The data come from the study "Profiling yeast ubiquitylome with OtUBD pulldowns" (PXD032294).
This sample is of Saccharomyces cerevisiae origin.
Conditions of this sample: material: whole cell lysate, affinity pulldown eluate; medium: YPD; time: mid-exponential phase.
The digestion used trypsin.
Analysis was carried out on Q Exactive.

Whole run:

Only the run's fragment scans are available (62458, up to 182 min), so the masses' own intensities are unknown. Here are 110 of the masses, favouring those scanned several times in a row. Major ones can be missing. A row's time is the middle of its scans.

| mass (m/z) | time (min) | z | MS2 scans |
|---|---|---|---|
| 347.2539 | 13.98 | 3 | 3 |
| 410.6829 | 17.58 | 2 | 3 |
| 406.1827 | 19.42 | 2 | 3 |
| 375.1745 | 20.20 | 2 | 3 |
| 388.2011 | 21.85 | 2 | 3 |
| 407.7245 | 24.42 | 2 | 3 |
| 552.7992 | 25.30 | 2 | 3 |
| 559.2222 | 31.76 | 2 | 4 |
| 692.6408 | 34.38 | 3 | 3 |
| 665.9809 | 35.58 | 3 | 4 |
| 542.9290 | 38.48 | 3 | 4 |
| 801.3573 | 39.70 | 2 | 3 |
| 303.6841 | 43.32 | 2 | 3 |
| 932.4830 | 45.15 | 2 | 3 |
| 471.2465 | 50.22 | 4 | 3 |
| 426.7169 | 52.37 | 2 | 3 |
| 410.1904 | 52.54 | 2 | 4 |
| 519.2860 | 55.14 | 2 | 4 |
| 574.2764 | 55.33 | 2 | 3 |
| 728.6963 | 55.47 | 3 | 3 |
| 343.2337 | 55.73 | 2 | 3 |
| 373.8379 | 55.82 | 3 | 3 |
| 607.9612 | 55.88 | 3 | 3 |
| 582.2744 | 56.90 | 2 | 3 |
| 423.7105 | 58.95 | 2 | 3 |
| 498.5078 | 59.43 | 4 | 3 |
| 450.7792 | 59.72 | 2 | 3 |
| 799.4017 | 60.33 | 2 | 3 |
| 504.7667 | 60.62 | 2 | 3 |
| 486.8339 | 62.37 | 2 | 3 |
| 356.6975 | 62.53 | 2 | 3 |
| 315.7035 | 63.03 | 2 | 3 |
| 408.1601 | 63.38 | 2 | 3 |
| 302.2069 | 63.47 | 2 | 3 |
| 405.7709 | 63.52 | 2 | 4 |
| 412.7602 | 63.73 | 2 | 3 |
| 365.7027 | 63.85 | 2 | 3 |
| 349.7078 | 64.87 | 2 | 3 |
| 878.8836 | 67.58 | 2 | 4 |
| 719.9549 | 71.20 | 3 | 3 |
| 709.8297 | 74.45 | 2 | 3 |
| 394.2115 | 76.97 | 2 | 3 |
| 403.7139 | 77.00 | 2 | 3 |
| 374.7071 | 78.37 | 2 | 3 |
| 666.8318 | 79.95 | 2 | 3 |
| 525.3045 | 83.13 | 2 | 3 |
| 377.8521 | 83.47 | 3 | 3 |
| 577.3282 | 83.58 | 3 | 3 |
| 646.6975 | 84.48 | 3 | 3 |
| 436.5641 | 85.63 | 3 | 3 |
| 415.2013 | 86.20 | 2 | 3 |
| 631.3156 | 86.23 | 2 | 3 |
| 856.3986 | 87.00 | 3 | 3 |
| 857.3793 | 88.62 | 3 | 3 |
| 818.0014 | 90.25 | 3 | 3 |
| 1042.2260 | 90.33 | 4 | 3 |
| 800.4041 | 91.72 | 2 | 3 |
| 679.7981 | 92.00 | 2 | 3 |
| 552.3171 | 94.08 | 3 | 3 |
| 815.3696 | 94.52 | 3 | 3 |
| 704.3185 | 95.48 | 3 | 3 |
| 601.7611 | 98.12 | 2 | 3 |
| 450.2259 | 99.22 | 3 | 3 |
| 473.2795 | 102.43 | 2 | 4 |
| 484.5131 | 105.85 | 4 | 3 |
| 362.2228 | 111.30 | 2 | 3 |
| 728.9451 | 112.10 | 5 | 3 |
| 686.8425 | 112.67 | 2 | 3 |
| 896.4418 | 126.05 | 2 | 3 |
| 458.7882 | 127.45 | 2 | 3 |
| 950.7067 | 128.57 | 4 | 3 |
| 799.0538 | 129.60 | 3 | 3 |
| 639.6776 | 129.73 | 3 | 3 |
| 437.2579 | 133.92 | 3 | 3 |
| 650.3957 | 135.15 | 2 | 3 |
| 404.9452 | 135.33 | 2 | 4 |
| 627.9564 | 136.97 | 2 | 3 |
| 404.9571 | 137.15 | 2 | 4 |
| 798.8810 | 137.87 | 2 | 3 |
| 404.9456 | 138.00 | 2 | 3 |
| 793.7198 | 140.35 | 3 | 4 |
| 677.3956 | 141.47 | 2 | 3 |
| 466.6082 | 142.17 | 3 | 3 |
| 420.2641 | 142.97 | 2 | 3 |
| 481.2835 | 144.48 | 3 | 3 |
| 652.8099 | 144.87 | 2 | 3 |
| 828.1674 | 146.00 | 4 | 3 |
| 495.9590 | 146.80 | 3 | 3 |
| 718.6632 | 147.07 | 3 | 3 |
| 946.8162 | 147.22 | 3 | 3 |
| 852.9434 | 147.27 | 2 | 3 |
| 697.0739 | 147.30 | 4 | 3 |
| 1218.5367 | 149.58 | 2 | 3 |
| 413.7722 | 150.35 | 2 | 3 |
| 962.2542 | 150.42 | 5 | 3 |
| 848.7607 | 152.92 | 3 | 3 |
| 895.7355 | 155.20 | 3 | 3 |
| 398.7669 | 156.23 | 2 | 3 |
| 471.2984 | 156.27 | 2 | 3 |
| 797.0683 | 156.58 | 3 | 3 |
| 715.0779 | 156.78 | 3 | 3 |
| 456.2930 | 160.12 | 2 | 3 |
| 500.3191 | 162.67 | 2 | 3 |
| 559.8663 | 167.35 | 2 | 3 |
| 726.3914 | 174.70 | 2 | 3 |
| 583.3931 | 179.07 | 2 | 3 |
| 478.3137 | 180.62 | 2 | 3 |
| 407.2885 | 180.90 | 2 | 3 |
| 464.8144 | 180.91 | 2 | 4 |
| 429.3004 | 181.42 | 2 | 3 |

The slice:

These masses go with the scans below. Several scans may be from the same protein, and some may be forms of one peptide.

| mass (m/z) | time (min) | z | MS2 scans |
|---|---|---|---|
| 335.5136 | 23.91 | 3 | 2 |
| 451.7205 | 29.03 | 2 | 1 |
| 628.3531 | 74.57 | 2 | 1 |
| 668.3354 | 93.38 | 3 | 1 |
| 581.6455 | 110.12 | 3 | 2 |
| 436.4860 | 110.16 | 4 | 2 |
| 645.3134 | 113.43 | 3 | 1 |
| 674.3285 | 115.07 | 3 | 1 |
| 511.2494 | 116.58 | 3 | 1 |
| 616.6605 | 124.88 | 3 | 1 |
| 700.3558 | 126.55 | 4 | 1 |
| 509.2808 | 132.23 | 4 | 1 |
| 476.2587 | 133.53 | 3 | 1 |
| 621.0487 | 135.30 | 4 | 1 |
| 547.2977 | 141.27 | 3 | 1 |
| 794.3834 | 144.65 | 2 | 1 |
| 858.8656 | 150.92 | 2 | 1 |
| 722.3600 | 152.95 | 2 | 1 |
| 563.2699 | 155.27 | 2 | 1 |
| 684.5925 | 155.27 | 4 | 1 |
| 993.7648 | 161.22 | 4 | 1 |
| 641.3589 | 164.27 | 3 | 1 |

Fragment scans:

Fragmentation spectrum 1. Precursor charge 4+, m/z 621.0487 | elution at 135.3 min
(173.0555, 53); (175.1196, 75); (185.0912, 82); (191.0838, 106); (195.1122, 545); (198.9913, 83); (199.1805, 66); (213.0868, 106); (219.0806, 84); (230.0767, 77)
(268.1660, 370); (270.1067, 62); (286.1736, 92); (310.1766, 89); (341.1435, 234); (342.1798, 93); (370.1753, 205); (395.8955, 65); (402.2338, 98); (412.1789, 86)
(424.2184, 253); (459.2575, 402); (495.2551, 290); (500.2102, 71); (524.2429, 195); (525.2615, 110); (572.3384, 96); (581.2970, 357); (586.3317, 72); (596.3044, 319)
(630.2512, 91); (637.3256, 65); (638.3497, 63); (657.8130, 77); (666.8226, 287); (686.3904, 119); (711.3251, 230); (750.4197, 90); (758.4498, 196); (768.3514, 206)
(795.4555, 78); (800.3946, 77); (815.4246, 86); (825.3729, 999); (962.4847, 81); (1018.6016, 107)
Top hit: MSPDQALLSLHADYIGGDTANYK picked at isotope +1 (confidence 0.90)
Assignments:
a2: 191.08
b2: 219.08
GGD internal: 230.08
y2: 310.18
PDQ internal: 341.14
PDQA internal: 412.18
y3: 424.22
y4: 495.26
y5: 596.30
b6: 630.25
PDQALL internal: 638.35
y6: 711.33
y7: 768.35
y8: 825.37

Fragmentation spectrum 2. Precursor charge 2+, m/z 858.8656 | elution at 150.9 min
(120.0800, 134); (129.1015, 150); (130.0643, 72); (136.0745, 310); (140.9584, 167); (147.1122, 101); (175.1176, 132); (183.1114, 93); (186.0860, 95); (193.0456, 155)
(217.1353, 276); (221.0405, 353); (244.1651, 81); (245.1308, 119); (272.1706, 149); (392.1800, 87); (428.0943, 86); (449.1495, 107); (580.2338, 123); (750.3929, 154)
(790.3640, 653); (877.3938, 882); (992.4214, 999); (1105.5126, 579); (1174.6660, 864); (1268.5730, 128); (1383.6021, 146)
Top hit: C[+45.9877]ALDYLDSPLC[+45.9877]QQR (confidence 0.99)
Assignments:
imm Y: 136.07
y1: 175.12
a2: 193.05
b2: 221.04
LDY internal: 392.18
b4: 449.15
y4: 580.23
y6: 790.36
y7: 877.39
y8: 992.42
y9: 1105.51
y10: 1268.57
y11: 1383.60

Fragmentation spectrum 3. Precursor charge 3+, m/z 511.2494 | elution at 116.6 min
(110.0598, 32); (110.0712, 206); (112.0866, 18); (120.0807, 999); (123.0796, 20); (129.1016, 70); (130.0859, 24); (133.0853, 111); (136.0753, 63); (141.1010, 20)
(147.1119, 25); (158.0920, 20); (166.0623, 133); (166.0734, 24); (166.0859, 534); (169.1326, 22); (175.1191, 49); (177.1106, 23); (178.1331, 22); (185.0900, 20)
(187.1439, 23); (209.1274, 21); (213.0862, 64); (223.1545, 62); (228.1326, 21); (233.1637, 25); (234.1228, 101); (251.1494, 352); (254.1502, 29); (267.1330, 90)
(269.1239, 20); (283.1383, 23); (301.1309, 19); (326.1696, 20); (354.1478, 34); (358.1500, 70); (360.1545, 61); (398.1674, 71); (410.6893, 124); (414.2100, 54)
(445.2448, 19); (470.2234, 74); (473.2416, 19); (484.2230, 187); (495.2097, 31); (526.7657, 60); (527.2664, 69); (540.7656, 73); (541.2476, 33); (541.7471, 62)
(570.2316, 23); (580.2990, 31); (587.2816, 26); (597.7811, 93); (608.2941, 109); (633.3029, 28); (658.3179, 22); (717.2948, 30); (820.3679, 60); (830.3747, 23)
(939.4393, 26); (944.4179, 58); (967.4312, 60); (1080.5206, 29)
Top hit: LHYGHPDFINATF (confidence 0.99)
Assignments:
imm H: 110.07
imm F: 120.08
imm Y: 136.08
y1: 166.09
PD-CO internal: 185.09
PD internal: 213.09
a2: 223.15
IN internal: 228.13
b2: 251.15
y2: 267.13
HY internal: 301.13
HYG internal: 358.15
PDF internal: 360.15
b7^2: 410.69
b3: 414.21
PDFI internal: 473.24
b8^2: 484.22
HYGH internal: 495.21
b9^2: 540.77
a5: 580.30
PDFIN internal: 587.28
b10^2: 597.78
b5: 608.29
b11^2: 633.30
PDFINA internal: 658.32
b7: 820.37
a8: 939.44
b8: 967.43
b9: 1080.52

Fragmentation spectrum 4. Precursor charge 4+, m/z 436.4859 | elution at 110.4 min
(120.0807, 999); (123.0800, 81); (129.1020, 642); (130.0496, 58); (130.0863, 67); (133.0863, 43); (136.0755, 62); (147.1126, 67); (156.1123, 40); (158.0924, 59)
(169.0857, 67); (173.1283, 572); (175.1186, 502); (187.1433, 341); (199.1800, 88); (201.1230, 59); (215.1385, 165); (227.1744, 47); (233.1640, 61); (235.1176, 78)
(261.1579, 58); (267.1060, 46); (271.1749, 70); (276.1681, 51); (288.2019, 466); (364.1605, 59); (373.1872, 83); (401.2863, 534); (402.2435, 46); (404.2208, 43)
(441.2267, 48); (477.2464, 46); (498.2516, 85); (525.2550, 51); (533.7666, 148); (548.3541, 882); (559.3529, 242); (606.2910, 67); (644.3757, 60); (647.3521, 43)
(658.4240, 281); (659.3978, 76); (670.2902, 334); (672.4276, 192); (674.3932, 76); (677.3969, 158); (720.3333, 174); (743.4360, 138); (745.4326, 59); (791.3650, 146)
Top hit: FKPHELENAEFLLR (confidence 0.98)
Assignments:
imm F: 120.08
y1-NH3: 158.09
y1: 175.12
LL-CO internal: 199.18
LL internal: 227.17
FL-CO internal: 233.16
PH internal: 235.12
FL internal: 261.16
HE internal: 267.11
y2-NH3: 271.17
b2: 276.17
y2: 288.20
PHE internal: 364.16
y3: 401.29
b7^2: 441.23
PHEL internal: 477.25
b8^2: 498.25
b9-NH3^2: 525.26
b9^2: 533.77
y4: 548.35
PHELE internal: 606.29
y5: 677.40
PHELEN internal: 720.33

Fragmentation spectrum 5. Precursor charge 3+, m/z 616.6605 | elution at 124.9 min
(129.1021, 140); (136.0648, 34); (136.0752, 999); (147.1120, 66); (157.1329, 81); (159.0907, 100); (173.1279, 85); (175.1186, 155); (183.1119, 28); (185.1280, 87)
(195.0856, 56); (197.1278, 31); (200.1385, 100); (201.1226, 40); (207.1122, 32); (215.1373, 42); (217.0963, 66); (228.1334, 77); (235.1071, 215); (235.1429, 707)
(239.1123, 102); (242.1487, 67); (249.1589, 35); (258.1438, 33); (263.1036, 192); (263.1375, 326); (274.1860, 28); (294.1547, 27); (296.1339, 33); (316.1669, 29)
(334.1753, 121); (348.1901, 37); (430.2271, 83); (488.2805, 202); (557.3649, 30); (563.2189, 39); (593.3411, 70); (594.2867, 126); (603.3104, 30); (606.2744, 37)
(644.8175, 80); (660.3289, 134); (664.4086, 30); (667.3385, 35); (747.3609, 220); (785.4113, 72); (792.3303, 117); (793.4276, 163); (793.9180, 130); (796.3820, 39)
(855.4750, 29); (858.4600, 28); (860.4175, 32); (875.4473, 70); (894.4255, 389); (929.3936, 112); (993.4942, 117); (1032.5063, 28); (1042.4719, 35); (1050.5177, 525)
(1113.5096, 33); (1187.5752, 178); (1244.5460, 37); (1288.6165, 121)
Top hit: VYALITHGVFSGDALER (confidence 0.99)
Assignments:
imm Y: 136.08
AL-CO internal: 157.13
y1: 175.12
AL internal: 185.13
HG internal: 195.09
IT-H2O internal: 197.13
YA-CO internal: 207.11
IT internal: 215.14
YA internal: 235.11
a2: 235.14
TH internal: 239.11
b2: 263.14
HGV internal: 294.15
THG internal: 296.13
b3-H2O: 316.17
b3: 334.18
YAL internal: 348.19
y4: 488.28
y11^2: 594.29
y5: 603.31
y12^2: 644.82
y6: 660.33
y7: 747.36
y15^2: 793.43
b8: 855.48
y8: 894.43
y9: 993.49
y10-H2O: 1032.51
y10: 1050.52
y11: 1187.58
y12: 1288.62

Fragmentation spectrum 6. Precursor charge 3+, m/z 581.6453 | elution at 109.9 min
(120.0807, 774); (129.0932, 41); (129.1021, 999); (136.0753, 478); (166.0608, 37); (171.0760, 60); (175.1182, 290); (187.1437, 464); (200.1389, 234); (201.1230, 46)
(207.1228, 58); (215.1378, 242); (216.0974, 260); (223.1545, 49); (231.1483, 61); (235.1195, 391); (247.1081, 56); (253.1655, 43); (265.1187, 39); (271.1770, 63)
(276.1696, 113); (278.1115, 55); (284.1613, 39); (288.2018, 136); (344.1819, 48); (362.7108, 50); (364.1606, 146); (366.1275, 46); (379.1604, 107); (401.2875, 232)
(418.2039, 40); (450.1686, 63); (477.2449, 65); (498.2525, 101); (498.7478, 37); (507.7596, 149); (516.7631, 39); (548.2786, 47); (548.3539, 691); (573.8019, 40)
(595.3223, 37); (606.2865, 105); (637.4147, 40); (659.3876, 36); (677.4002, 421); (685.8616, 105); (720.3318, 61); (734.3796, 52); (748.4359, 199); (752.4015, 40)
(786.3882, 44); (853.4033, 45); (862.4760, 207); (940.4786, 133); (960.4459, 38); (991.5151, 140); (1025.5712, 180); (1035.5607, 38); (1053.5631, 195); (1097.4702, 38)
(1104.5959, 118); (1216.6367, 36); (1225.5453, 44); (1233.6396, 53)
Same neutral mass as scan 4, in a different charge state. The peaks in common include that scan's b2, b8^2, y1, y2, y3, y4 and y5.
Top hit: FKPHELENAEFLLR (confidence 0.99)
Assignments:
imm F: 120.08
y1: 175.12
PH-CO internal: 207.12
PH internal: 235.12
y2-NH3: 271.18
b2: 276.17
y2: 288.20
PHE internal: 364.16
y3: 401.29
PHEL internal: 477.24
b8^2: 498.25
y4: 548.35
PHELE internal: 606.29
y5-H2O: 659.39
y5: 677.40
y11^2: 685.86
PHELEN internal: 720.33
y12^2: 734.38
y6: 748.44
b6: 752.40
y7: 862.48
y8: 991.52
y9: 1104.60
y10: 1233.64

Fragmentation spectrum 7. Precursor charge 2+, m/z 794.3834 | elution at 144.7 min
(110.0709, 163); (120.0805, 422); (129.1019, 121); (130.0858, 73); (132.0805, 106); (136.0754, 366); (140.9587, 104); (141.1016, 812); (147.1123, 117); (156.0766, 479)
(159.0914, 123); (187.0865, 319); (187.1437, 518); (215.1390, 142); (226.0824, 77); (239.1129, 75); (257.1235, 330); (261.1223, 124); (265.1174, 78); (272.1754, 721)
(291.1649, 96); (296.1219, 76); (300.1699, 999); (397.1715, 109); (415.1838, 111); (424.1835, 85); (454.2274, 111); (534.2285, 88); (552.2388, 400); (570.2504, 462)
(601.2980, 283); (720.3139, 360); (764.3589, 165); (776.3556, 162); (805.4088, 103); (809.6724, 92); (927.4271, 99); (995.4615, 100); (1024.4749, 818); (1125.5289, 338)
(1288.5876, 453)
Top hit: LWYTPYYFYSGK (confidence 0.99)
Assignments:
imm F: 120.08
y1-H2O: 129.10
y1-NH3: 130.09
imm Y: 136.08
y1: 147.11
imm W: 159.09
PY internal: 261.12
YT internal: 265.12
a2: 272.18
y3: 291.16
b2: 300.17
PYY internal: 424.18
y4: 454.23
y5: 601.30
y6: 764.36
y7: 927.43
y8: 1024.47
y9: 1125.53
y10: 1288.59

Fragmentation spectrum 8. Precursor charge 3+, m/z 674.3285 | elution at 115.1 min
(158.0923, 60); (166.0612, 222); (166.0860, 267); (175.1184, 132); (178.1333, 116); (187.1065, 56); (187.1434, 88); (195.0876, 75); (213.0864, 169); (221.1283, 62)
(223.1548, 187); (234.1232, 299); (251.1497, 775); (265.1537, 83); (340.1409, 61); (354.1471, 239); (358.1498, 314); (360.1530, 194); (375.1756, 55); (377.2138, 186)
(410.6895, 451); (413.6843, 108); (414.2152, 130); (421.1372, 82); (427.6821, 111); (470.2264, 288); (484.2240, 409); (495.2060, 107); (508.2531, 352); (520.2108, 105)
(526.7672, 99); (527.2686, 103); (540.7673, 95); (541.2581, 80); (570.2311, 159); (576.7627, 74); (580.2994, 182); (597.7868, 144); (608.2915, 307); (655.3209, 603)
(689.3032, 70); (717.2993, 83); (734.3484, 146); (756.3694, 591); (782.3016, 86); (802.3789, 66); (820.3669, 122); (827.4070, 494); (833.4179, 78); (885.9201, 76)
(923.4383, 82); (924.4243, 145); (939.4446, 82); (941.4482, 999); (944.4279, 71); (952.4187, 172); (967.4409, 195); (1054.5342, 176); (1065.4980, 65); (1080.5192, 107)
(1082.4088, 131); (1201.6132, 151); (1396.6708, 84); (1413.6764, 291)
Relative to scan 3, this peptide measures about 489.24 Da heavier. Recurring here: that scan's b5, b7, b7^2, b8, b8^2, b9, b9^2 and b10^2. Moved by the same mass: that scan's y1 to 655.32 (y5 here), y2 to 756.37 (y6 here).
Top hit: LHYGHPDFINATFMTTR (confidence 0.99)
Assignments:
y1-NH3: 158.09
y1: 175.12
GH internal: 195.09
PD internal: 213.09
a2: 223.15
b2: 251.15
HYG internal: 358.15
PDF internal: 360.15
y3: 377.21
b7^2: 410.69
b3: 414.22
b8^2: 484.22
HYGH internal: 495.21
y4: 508.25
b9^2: 540.77
a5: 580.30
b10^2: 597.79
b5: 608.29
y5: 655.32
y6: 756.37
b7: 820.37
y7: 827.41
y15^2: 885.92
y8-H2O: 923.44
y8-NH3: 924.42
a8: 939.44
y8: 941.45
b8: 967.44
y9: 1054.53
b9: 1080.52
y12: 1413.68

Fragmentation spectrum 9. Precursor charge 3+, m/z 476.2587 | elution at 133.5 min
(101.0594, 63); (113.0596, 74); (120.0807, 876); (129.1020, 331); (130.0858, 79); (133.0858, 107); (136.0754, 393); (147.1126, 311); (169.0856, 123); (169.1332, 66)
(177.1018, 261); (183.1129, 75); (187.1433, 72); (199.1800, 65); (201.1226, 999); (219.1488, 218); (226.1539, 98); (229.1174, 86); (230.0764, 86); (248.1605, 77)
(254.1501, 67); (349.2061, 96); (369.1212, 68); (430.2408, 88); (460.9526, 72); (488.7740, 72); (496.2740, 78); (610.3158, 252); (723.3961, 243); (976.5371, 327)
Top hit: DLGFGTILNFTTK (confidence 0.99)
Assignments:
imm F: 120.08
y1-H2O: 129.10
y1-NH3: 130.09
y1: 147.11
a2: 201.12
b2: 229.12
y2: 248.16
y3: 349.21
y9-H2O^2: 488.77
y4: 496.27
y5: 610.32
y6: 723.40
y9-H2O: 976.54

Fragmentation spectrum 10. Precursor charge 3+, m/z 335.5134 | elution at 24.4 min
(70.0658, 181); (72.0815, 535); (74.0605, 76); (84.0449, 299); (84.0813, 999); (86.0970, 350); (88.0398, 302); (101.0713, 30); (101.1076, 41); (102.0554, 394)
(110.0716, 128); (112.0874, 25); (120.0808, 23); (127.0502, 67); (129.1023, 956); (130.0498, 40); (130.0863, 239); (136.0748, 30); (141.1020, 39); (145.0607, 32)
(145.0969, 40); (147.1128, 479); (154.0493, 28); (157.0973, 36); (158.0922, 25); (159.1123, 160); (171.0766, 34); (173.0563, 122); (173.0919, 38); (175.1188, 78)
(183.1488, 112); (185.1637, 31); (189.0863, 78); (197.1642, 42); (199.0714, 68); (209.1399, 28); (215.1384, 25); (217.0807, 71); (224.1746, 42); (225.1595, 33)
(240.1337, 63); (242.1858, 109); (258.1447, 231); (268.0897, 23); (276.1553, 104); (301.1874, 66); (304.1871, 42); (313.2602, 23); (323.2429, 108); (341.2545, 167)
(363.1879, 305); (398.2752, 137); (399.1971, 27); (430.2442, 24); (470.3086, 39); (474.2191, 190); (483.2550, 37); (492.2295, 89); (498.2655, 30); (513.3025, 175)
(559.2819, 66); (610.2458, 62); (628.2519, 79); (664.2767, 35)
Top hit: KLVGDESEK (confidence 0.99)
Assignments:
imm V: 72.08
y1^2: 74.06
imm E-H2O: 84.04
imm K-NH3: 84.08
imm L/I: 86.10
imm D: 88.04
a1: 101.11
imm E: 102.06
y1-H2O: 129.10
y1-NH3: 130.09
GD-CO internal: 145.06
y1: 147.11
VG internal: 157.10
GD internal: 173.06
y3-H2O^2: 173.09
ES-CO internal: 189.09
ES-H2O internal: 199.07
ES internal: 217.08
b2-H2O: 224.17
b2-NH3: 225.16
b2: 242.19
y2-H2O: 258.14
y2: 276.16
a3: 313.26
b3-H2O: 323.24
b3: 341.25
y3: 363.19
b4: 398.28
y4-H2O: 474.22
y4: 492.23
b5: 513.30
y6: 664.28

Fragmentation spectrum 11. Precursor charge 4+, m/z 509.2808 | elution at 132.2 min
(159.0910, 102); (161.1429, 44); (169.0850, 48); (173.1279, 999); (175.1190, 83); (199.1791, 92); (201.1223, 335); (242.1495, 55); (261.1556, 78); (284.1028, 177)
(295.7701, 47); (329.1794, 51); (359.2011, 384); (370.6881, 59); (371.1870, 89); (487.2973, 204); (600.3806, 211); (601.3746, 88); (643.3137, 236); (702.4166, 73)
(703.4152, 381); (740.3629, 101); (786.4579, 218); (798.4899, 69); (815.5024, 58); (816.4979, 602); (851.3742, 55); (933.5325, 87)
Top hit: IDKFHSIM[+15.9949]LFWLKPSR (confidence 0.90)
Assignments:
imm W: 159.09
y1: 175.12
a2: 201.12
y3: 359.20
y4: 487.30
y5: 600.38
y6: 786.46
y7: 933.53

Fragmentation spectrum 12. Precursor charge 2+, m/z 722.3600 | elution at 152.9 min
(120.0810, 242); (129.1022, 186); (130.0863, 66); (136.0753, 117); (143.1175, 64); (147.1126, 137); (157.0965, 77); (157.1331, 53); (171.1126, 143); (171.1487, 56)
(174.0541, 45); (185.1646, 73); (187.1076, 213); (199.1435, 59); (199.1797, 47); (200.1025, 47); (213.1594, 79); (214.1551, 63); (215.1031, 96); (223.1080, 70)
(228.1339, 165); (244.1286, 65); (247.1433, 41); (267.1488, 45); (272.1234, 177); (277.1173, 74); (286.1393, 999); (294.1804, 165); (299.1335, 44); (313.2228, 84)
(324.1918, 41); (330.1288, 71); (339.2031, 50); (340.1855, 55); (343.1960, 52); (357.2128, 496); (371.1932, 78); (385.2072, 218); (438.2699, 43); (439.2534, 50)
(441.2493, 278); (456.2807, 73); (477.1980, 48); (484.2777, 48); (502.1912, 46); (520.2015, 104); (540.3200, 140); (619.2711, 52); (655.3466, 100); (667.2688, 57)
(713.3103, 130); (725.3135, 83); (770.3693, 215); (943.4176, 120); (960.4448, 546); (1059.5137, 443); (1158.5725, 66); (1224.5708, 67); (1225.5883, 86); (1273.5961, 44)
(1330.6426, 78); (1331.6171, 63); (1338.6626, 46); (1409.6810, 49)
Top hit: LGDVVW[+3.9949]DDVFFK (confidence 0.90)
Assignments:
imm F: 120.08
y1-H2O: 129.10
y1-NH3: 130.09
a2: 143.12
y1: 147.11
b2: 171.11
VV-CO internal: 171.15
DV-CO internal: 187.11
VV internal: 199.14
DV internal: 215.10
VF internal: 247.14
GDV internal: 272.12
b3: 286.14
y2: 294.18
DDV internal: 330.13
a4: 357.21
GDVV internal: 371.19
b4: 385.21
y3: 441.25
a5: 456.28
DDVF internal: 477.20
b5: 484.28
VW[+3.9949]DD internal: 520.20
y4: 540.32
y5: 655.35
y6: 770.37
y7-NH3: 943.42
y7: 960.44
y8: 1059.51
y9: 1158.57
y10: 1273.60
y11: 1330.64

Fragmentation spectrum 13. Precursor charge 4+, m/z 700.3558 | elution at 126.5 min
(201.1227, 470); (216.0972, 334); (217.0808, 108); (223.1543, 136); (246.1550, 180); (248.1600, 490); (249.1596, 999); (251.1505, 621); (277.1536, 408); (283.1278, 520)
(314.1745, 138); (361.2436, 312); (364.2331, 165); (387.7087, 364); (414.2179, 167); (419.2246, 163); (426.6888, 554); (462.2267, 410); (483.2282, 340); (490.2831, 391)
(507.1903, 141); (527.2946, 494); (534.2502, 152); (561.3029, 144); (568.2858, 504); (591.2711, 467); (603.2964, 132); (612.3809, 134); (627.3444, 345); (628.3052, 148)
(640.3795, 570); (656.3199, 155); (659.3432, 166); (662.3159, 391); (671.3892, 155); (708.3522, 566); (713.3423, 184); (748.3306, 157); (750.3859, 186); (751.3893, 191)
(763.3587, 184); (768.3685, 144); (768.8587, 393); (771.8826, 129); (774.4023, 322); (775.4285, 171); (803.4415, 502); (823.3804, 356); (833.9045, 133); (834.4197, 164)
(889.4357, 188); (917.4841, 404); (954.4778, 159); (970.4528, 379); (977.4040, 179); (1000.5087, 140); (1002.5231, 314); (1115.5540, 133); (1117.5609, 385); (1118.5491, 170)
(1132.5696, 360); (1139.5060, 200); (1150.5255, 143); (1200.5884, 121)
Top hit: LYLHLYNTNLQNGHDLDFHELTK (confidence 0.99)
Assignments:
NT internal: 216.10
LH-CO internal: 223.15
y2: 248.16
a2: 249.16
LH internal: 251.15
b2: 277.15
y5^2: 314.17
y3: 361.24
LHL internal: 364.23
y6^2: 387.71
y4: 490.28
b4: 527.29
a5: 612.38
y5: 627.34
b5: 640.38
y11^2: 656.32
y12^2: 713.34
y13-H2O^2: 768.37
y13-NH3^2: 768.86
y6: 774.40
b6: 803.44
y14^2: 833.90
y7: 889.44
b7: 917.48
b8-H2O: 1000.51
y8: 1002.52
b9-NH3: 1115.55
y9: 1117.56
b9: 1132.57

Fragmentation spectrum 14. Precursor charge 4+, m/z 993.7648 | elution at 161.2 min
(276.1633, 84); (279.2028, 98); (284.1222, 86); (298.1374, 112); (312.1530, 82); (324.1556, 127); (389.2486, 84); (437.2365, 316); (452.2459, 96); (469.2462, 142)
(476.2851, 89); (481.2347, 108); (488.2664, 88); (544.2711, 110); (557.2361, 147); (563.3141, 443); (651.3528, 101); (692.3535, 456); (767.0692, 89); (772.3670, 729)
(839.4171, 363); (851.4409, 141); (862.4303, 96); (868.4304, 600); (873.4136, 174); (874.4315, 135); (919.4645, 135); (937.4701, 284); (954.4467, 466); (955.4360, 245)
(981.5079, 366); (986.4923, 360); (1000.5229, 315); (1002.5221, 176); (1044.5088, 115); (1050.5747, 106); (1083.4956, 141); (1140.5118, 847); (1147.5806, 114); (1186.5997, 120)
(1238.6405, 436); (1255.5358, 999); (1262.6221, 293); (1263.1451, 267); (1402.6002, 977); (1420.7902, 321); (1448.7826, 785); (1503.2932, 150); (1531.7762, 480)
Top hit: RISFFAQSLSTPIPEPLPVDNMPTFTVLTPHYAER (confidence 0.90)
Assignments:
PVD internal: 312.15
PIPE internal: 437.24
b8^2: 469.25
PVDNM internal: 557.24
b5: 651.35
y6: 772.37
y7: 873.41
b8-H2O: 919.46
b8: 937.47
y8: 986.49
y18^2: 1044.51
b9: 1050.57
y10: 1186.60
b11: 1238.64
y22^2: 1262.62
a13: 1420.79
b13: 1448.78
y13: 1531.78

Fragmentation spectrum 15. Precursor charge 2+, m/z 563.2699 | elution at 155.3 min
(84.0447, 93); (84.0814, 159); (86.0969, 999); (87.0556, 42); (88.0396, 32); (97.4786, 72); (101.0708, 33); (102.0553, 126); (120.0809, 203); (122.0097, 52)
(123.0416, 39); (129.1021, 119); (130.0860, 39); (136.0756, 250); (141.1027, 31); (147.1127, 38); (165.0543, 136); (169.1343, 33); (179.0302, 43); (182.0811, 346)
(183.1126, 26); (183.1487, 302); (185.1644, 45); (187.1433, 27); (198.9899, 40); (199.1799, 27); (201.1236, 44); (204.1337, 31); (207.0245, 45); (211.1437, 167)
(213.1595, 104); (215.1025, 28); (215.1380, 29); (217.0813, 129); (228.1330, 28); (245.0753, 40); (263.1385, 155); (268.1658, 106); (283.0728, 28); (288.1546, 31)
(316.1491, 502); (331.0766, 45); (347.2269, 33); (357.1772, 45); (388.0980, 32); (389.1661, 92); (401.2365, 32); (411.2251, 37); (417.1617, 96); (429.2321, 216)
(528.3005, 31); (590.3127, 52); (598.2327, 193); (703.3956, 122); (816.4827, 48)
Top hit: TDVLVPIGC[+45.9877]Y (confidence 0.99)
Assignments:
imm L/I: 86.10
imm D: 88.04
imm Y: 136.08
GC[+45.9877]-CO internal: 179.03
y1: 182.08
PI-CO internal: 183.15
VL-CO internal: 185.16
GC[+45.9877] internal: 207.02
PI internal: 211.14
VL internal: 213.16
DV internal: 215.10
b2: 217.08
PIG internal: 268.17
a3: 288.15
b3: 316.15
y2: 331.08
y3: 388.10
a4: 401.24
b4-H2O: 411.23
PIGC[+45.9877] internal: 417.16
b4: 429.23
b5: 528.30
y5: 598.23

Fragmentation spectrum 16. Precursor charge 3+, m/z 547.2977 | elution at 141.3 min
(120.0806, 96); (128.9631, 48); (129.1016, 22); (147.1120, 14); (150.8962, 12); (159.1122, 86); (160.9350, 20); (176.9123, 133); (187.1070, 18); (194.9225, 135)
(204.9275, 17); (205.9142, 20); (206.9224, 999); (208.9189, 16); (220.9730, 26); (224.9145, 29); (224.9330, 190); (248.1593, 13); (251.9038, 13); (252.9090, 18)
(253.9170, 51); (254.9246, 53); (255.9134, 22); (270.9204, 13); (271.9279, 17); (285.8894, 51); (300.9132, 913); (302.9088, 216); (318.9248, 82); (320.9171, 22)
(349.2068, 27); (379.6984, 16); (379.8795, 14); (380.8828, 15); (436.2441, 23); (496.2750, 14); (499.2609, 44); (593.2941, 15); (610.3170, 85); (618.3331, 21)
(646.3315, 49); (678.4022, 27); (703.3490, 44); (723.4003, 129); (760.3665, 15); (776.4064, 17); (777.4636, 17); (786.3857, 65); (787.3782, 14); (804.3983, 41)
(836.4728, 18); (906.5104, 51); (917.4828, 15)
Relative to scan 9, this peptide measures about 213.12 Da heavier. The peaks in common include that scan's y1, y2, y3, y4, y5 and y6.
Top hit: GRDLGFGTILNFTTK (confidence 0.99)
Assignments:
imm F: 120.08
y1-H2O: 129.10
y1: 147.11
y2: 248.16
y3: 349.21
y4: 496.28
b5: 499.26
y5-NH3: 593.29
y5: 610.32
a6: 618.33
b6: 646.33
b7: 703.35
y6: 723.40
a8: 776.41
b8-H2O: 786.39
b8: 804.40
b9: 917.48

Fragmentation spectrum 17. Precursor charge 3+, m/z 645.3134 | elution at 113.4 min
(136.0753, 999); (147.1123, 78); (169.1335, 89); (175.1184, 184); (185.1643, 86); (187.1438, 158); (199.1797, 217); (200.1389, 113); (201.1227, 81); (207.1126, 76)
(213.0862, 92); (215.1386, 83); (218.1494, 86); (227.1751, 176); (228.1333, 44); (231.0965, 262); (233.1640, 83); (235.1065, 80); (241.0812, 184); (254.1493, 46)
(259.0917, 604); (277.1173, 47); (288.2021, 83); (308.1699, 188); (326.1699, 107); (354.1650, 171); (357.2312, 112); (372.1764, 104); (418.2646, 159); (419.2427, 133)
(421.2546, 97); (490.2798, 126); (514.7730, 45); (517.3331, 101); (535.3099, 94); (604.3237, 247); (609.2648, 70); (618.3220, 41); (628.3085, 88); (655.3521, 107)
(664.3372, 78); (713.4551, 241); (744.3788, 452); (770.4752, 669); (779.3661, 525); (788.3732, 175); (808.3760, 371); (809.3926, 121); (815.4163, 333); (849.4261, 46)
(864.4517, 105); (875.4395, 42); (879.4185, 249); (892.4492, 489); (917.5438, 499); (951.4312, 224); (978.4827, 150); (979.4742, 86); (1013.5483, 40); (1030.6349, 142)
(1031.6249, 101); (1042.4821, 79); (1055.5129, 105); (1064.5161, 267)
Top hit: GLHLNEDIYAGM[+15.9949]NAMLR (confidence 0.99)
Assignments:
imm Y: 136.08
y1: 175.12
y2: 288.20
b3: 308.17
y3: 419.24
b4: 421.25
y4: 490.28
y5: 604.32
b6: 664.34
y7-CH4SO: 744.38
b7: 779.37
y7: 808.38
y8-CH4SO: 815.42
a8: 864.45
y8: 879.42
b8: 892.45
y9-CH4SO: 978.48
y9: 1042.48
b9: 1055.51
Probable co-eluting peptide: EEIFGPVVTVAK (2+), giving y1 147.11, y2 218.15, b2 259.09, b3 372.18, y4 418.26, y5 517.33, y7 713.46, y8 770.48, y9 917.54

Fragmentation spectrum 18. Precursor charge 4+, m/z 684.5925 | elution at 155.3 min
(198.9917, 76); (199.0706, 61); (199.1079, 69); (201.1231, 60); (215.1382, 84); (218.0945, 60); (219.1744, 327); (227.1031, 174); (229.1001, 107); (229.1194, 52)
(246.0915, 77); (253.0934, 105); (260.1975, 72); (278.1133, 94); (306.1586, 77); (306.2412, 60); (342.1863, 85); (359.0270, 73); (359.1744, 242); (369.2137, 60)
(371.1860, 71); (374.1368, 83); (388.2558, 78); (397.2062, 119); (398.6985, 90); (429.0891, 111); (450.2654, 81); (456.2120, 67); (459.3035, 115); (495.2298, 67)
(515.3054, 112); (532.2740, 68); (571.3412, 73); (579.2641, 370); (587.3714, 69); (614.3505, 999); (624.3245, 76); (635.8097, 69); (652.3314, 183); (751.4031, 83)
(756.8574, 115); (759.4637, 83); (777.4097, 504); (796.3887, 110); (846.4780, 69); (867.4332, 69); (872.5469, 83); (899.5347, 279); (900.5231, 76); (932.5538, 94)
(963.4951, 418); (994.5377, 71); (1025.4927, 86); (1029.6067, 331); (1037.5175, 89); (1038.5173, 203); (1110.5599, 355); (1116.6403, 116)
Top hit: DHNKIVGYDDLNQLFWYPEGIAK (confidence 0.90)
Assignments:
y2-NH3: 201.12
b2: 253.09
y4: 388.26
PEGI internal: 397.21
b4: 495.23
b10^2: 579.26
y6: 614.35
b11^2: 635.81
b13^2: 756.86
y7: 777.41
y8: 963.50
y9: 1110.56

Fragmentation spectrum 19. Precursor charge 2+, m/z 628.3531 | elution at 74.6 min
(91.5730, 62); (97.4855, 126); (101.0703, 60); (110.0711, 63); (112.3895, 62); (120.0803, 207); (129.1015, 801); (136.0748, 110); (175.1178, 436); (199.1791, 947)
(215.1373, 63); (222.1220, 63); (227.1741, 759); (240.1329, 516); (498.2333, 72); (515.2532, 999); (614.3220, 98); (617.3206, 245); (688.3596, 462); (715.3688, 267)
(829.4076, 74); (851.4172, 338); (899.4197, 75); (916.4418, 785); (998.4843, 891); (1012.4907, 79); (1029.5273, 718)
Top hit: LIISNTVPQDR (confidence 0.99)
Assignments:
imm Q: 101.07
y1: 175.12
a2: 199.18
b2: 227.17
y4: 515.25
y5: 614.32
y6: 715.37
y7: 829.41
y8-NH3: 899.42
y8: 916.44
y9-NH3: 1012.49
y9: 1029.53
Probable co-eluting peptide: EKFYAELAER (2+), giving y5 617.32, y6 688.36, y7 851.42, y8 998.48

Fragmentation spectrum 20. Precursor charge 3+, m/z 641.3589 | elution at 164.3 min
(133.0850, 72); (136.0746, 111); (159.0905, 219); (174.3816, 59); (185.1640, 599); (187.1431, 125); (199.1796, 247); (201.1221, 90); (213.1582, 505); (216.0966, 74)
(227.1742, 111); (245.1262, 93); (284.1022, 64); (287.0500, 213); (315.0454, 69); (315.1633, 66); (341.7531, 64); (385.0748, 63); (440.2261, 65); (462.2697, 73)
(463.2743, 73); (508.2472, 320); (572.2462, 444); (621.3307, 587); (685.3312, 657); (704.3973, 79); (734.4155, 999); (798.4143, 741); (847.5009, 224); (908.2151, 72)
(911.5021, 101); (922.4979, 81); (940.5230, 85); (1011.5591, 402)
Top hit: VLISQVWNAIIISM[+15.9949]YR (confidence 0.90)
Assignments:
imm Y: 136.07
imm W: 159.09
a2: 185.16
LI-CO internal: 199.18
IS internal: 201.12
b2: 213.16
SQ internal: 216.10
LI internal: 227.17
SQV internal: 315.16
y4-CH4SO: 508.25
y4: 572.25
y5-CH4SO: 621.33
y5: 685.33
y6-CH4SO: 734.42
y6: 798.41
y7-CH4SO: 847.50
y7: 911.50
b8: 940.52
b9: 1011.56

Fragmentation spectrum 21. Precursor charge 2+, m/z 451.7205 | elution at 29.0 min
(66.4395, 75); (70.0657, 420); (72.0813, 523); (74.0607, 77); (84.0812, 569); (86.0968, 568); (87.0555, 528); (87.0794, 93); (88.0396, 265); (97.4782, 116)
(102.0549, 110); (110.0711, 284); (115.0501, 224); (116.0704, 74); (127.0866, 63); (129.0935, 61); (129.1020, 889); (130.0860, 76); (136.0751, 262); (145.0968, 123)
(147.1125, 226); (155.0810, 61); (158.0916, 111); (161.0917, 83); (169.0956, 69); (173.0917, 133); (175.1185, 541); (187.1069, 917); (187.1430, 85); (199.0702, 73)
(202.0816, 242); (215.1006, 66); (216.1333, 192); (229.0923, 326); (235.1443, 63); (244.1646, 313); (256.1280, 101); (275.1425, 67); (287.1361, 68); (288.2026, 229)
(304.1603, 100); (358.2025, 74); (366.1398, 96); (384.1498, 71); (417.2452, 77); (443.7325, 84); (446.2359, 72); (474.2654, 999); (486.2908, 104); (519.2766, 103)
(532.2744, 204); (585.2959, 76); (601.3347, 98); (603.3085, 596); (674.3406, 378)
Top hit: GGNAEGLER (confidence 0.99)
Assignments:
imm L/I: 86.10
a2: 87.06
imm E: 102.05
b2: 115.05
y1-NH3: 158.09
y1: 175.12
b3: 229.09
y2-NH3: 287.14
y2: 304.16
y3: 417.25
y4: 474.27
y5-H2O: 585.30
y5: 603.31
y6: 674.34

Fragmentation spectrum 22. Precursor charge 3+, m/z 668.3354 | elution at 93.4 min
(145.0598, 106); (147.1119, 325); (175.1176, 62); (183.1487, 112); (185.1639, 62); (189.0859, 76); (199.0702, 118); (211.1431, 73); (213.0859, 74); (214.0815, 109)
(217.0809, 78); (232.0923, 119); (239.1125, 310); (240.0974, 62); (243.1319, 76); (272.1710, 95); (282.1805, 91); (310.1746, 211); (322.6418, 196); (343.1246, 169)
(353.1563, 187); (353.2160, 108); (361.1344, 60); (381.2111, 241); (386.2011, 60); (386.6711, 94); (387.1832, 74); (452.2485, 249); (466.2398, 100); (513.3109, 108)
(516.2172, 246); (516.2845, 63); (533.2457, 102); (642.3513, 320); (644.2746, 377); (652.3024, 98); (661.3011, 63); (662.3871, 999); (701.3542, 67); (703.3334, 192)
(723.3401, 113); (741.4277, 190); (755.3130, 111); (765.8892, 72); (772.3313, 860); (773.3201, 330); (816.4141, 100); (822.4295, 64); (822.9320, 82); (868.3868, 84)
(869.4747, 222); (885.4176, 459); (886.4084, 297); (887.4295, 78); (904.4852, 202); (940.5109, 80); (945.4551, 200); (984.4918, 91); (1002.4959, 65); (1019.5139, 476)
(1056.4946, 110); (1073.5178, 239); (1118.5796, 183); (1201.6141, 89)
Top hit: THNYQQLVDNQPLAAYK (confidence 0.99)
Assignments:
y1: 147.11
PL-CO internal: 183.15
PL internal: 211.14
b2: 239.11
PLA internal: 282.18
y2: 310.17
b5^2: 322.64
b3: 353.16
PLAA internal: 353.22
y3: 381.21
b6^2: 386.67
y4: 452.25
b4: 516.22
b5: 644.27
y6: 662.39
b6-NH3: 755.31
b6: 772.33
b7-NH3: 868.39
b7: 885.42
y8: 904.49
b8: 984.49
y9: 1019.51
y10: 1118.58

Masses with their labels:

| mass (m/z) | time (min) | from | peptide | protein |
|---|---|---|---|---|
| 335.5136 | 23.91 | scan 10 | KLVGDESEK | FKS1 (or a close relative) |
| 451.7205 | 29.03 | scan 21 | GGNAEGLER | FKS1 |
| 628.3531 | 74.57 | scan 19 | LIISNTVPQDR | PRS5 |
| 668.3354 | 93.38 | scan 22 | THNYQQLVDNQPLAAYK | FKS1 (or a close relative) |
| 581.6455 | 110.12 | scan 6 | FKPHELENAEFLLR | FKS1 (or a close relative) |
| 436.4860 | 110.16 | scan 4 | FKPHELENAEFLLR | FKS1 (or a close relative) |
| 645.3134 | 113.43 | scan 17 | GLHLNEDIYAGM[+15.9949]NAMLR | FKS1 |
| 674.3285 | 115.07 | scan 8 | LHYGHPDFINATFMTTR | FKS1 (or a close relative) |
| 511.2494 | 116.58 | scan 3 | LHYGHPDFINATF | FKS1 (or a close relative) |
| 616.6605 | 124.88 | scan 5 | VYALITHGVFSGDALER | PRS5 |
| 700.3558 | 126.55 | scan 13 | LYLHLYNTNLQNGHDLDFHELTK | GFA1 |
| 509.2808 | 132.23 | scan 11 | IDKFHSIM[+15.9949]LFWLKPSR | FKS1 (or a close relative) |
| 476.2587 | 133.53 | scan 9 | DLGFGTILNFTTK | FKS1 (or a close relative) |
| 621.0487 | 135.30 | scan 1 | MSPDQALLSLHADYIGGDTANYK picked at isotope +1 | FKS1 |
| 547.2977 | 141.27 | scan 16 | GRDLGFGTILNFTTK | FKS1 (or a close relative) |
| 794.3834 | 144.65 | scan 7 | LWYTPYYFYSGK | KTD1 |
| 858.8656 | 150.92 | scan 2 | C[+45.9877]ALDYLDSPLC[+45.9877]QQR | FKS1 |
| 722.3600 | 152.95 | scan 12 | LGDVVW[+3.9949]DDVFFK | FKS1 |
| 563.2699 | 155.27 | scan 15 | TDVLVPIGC[+45.9877]Y | FKS1 |
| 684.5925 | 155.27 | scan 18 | DHNKIVGYDDLNQLFWYPEGIAK | FKS1 |
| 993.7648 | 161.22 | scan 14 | RISFFAQSLSTPIPEPLPVDNMPTFTVLTPHYAER | FKS1 (or a close relative) |
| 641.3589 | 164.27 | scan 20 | VLISQVWNAIIISM[+15.9949]YR | FKS1 |

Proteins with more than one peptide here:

- Scans 1, 2, 3, 4, 6, 8, 9, 10, 11, 12, 14, 15, 16, 17, 18, 20, 21 and 22: 17 peptides of 1,3-beta-glucan synthase component FKS1 (FKS1, P38631). These scans cover residues 200-222, 331-344, 383-405, 426-437, 476-492, 748-763, 818-852, 980-988, 1010-1023, 1191-1207, 1216-1232, 1247-1261, 1337-1346, 1539-1547 and 1763-1778 of its 1876 residues. 9 of the peptides could also come from a close relative.
- Scans 5 and 19: 2 peptides of Ribose-phosphate pyrophosphokinase 5 (PRS5, Q12265). These scans cover residues 421-437 and 446-456 of its 496 residues.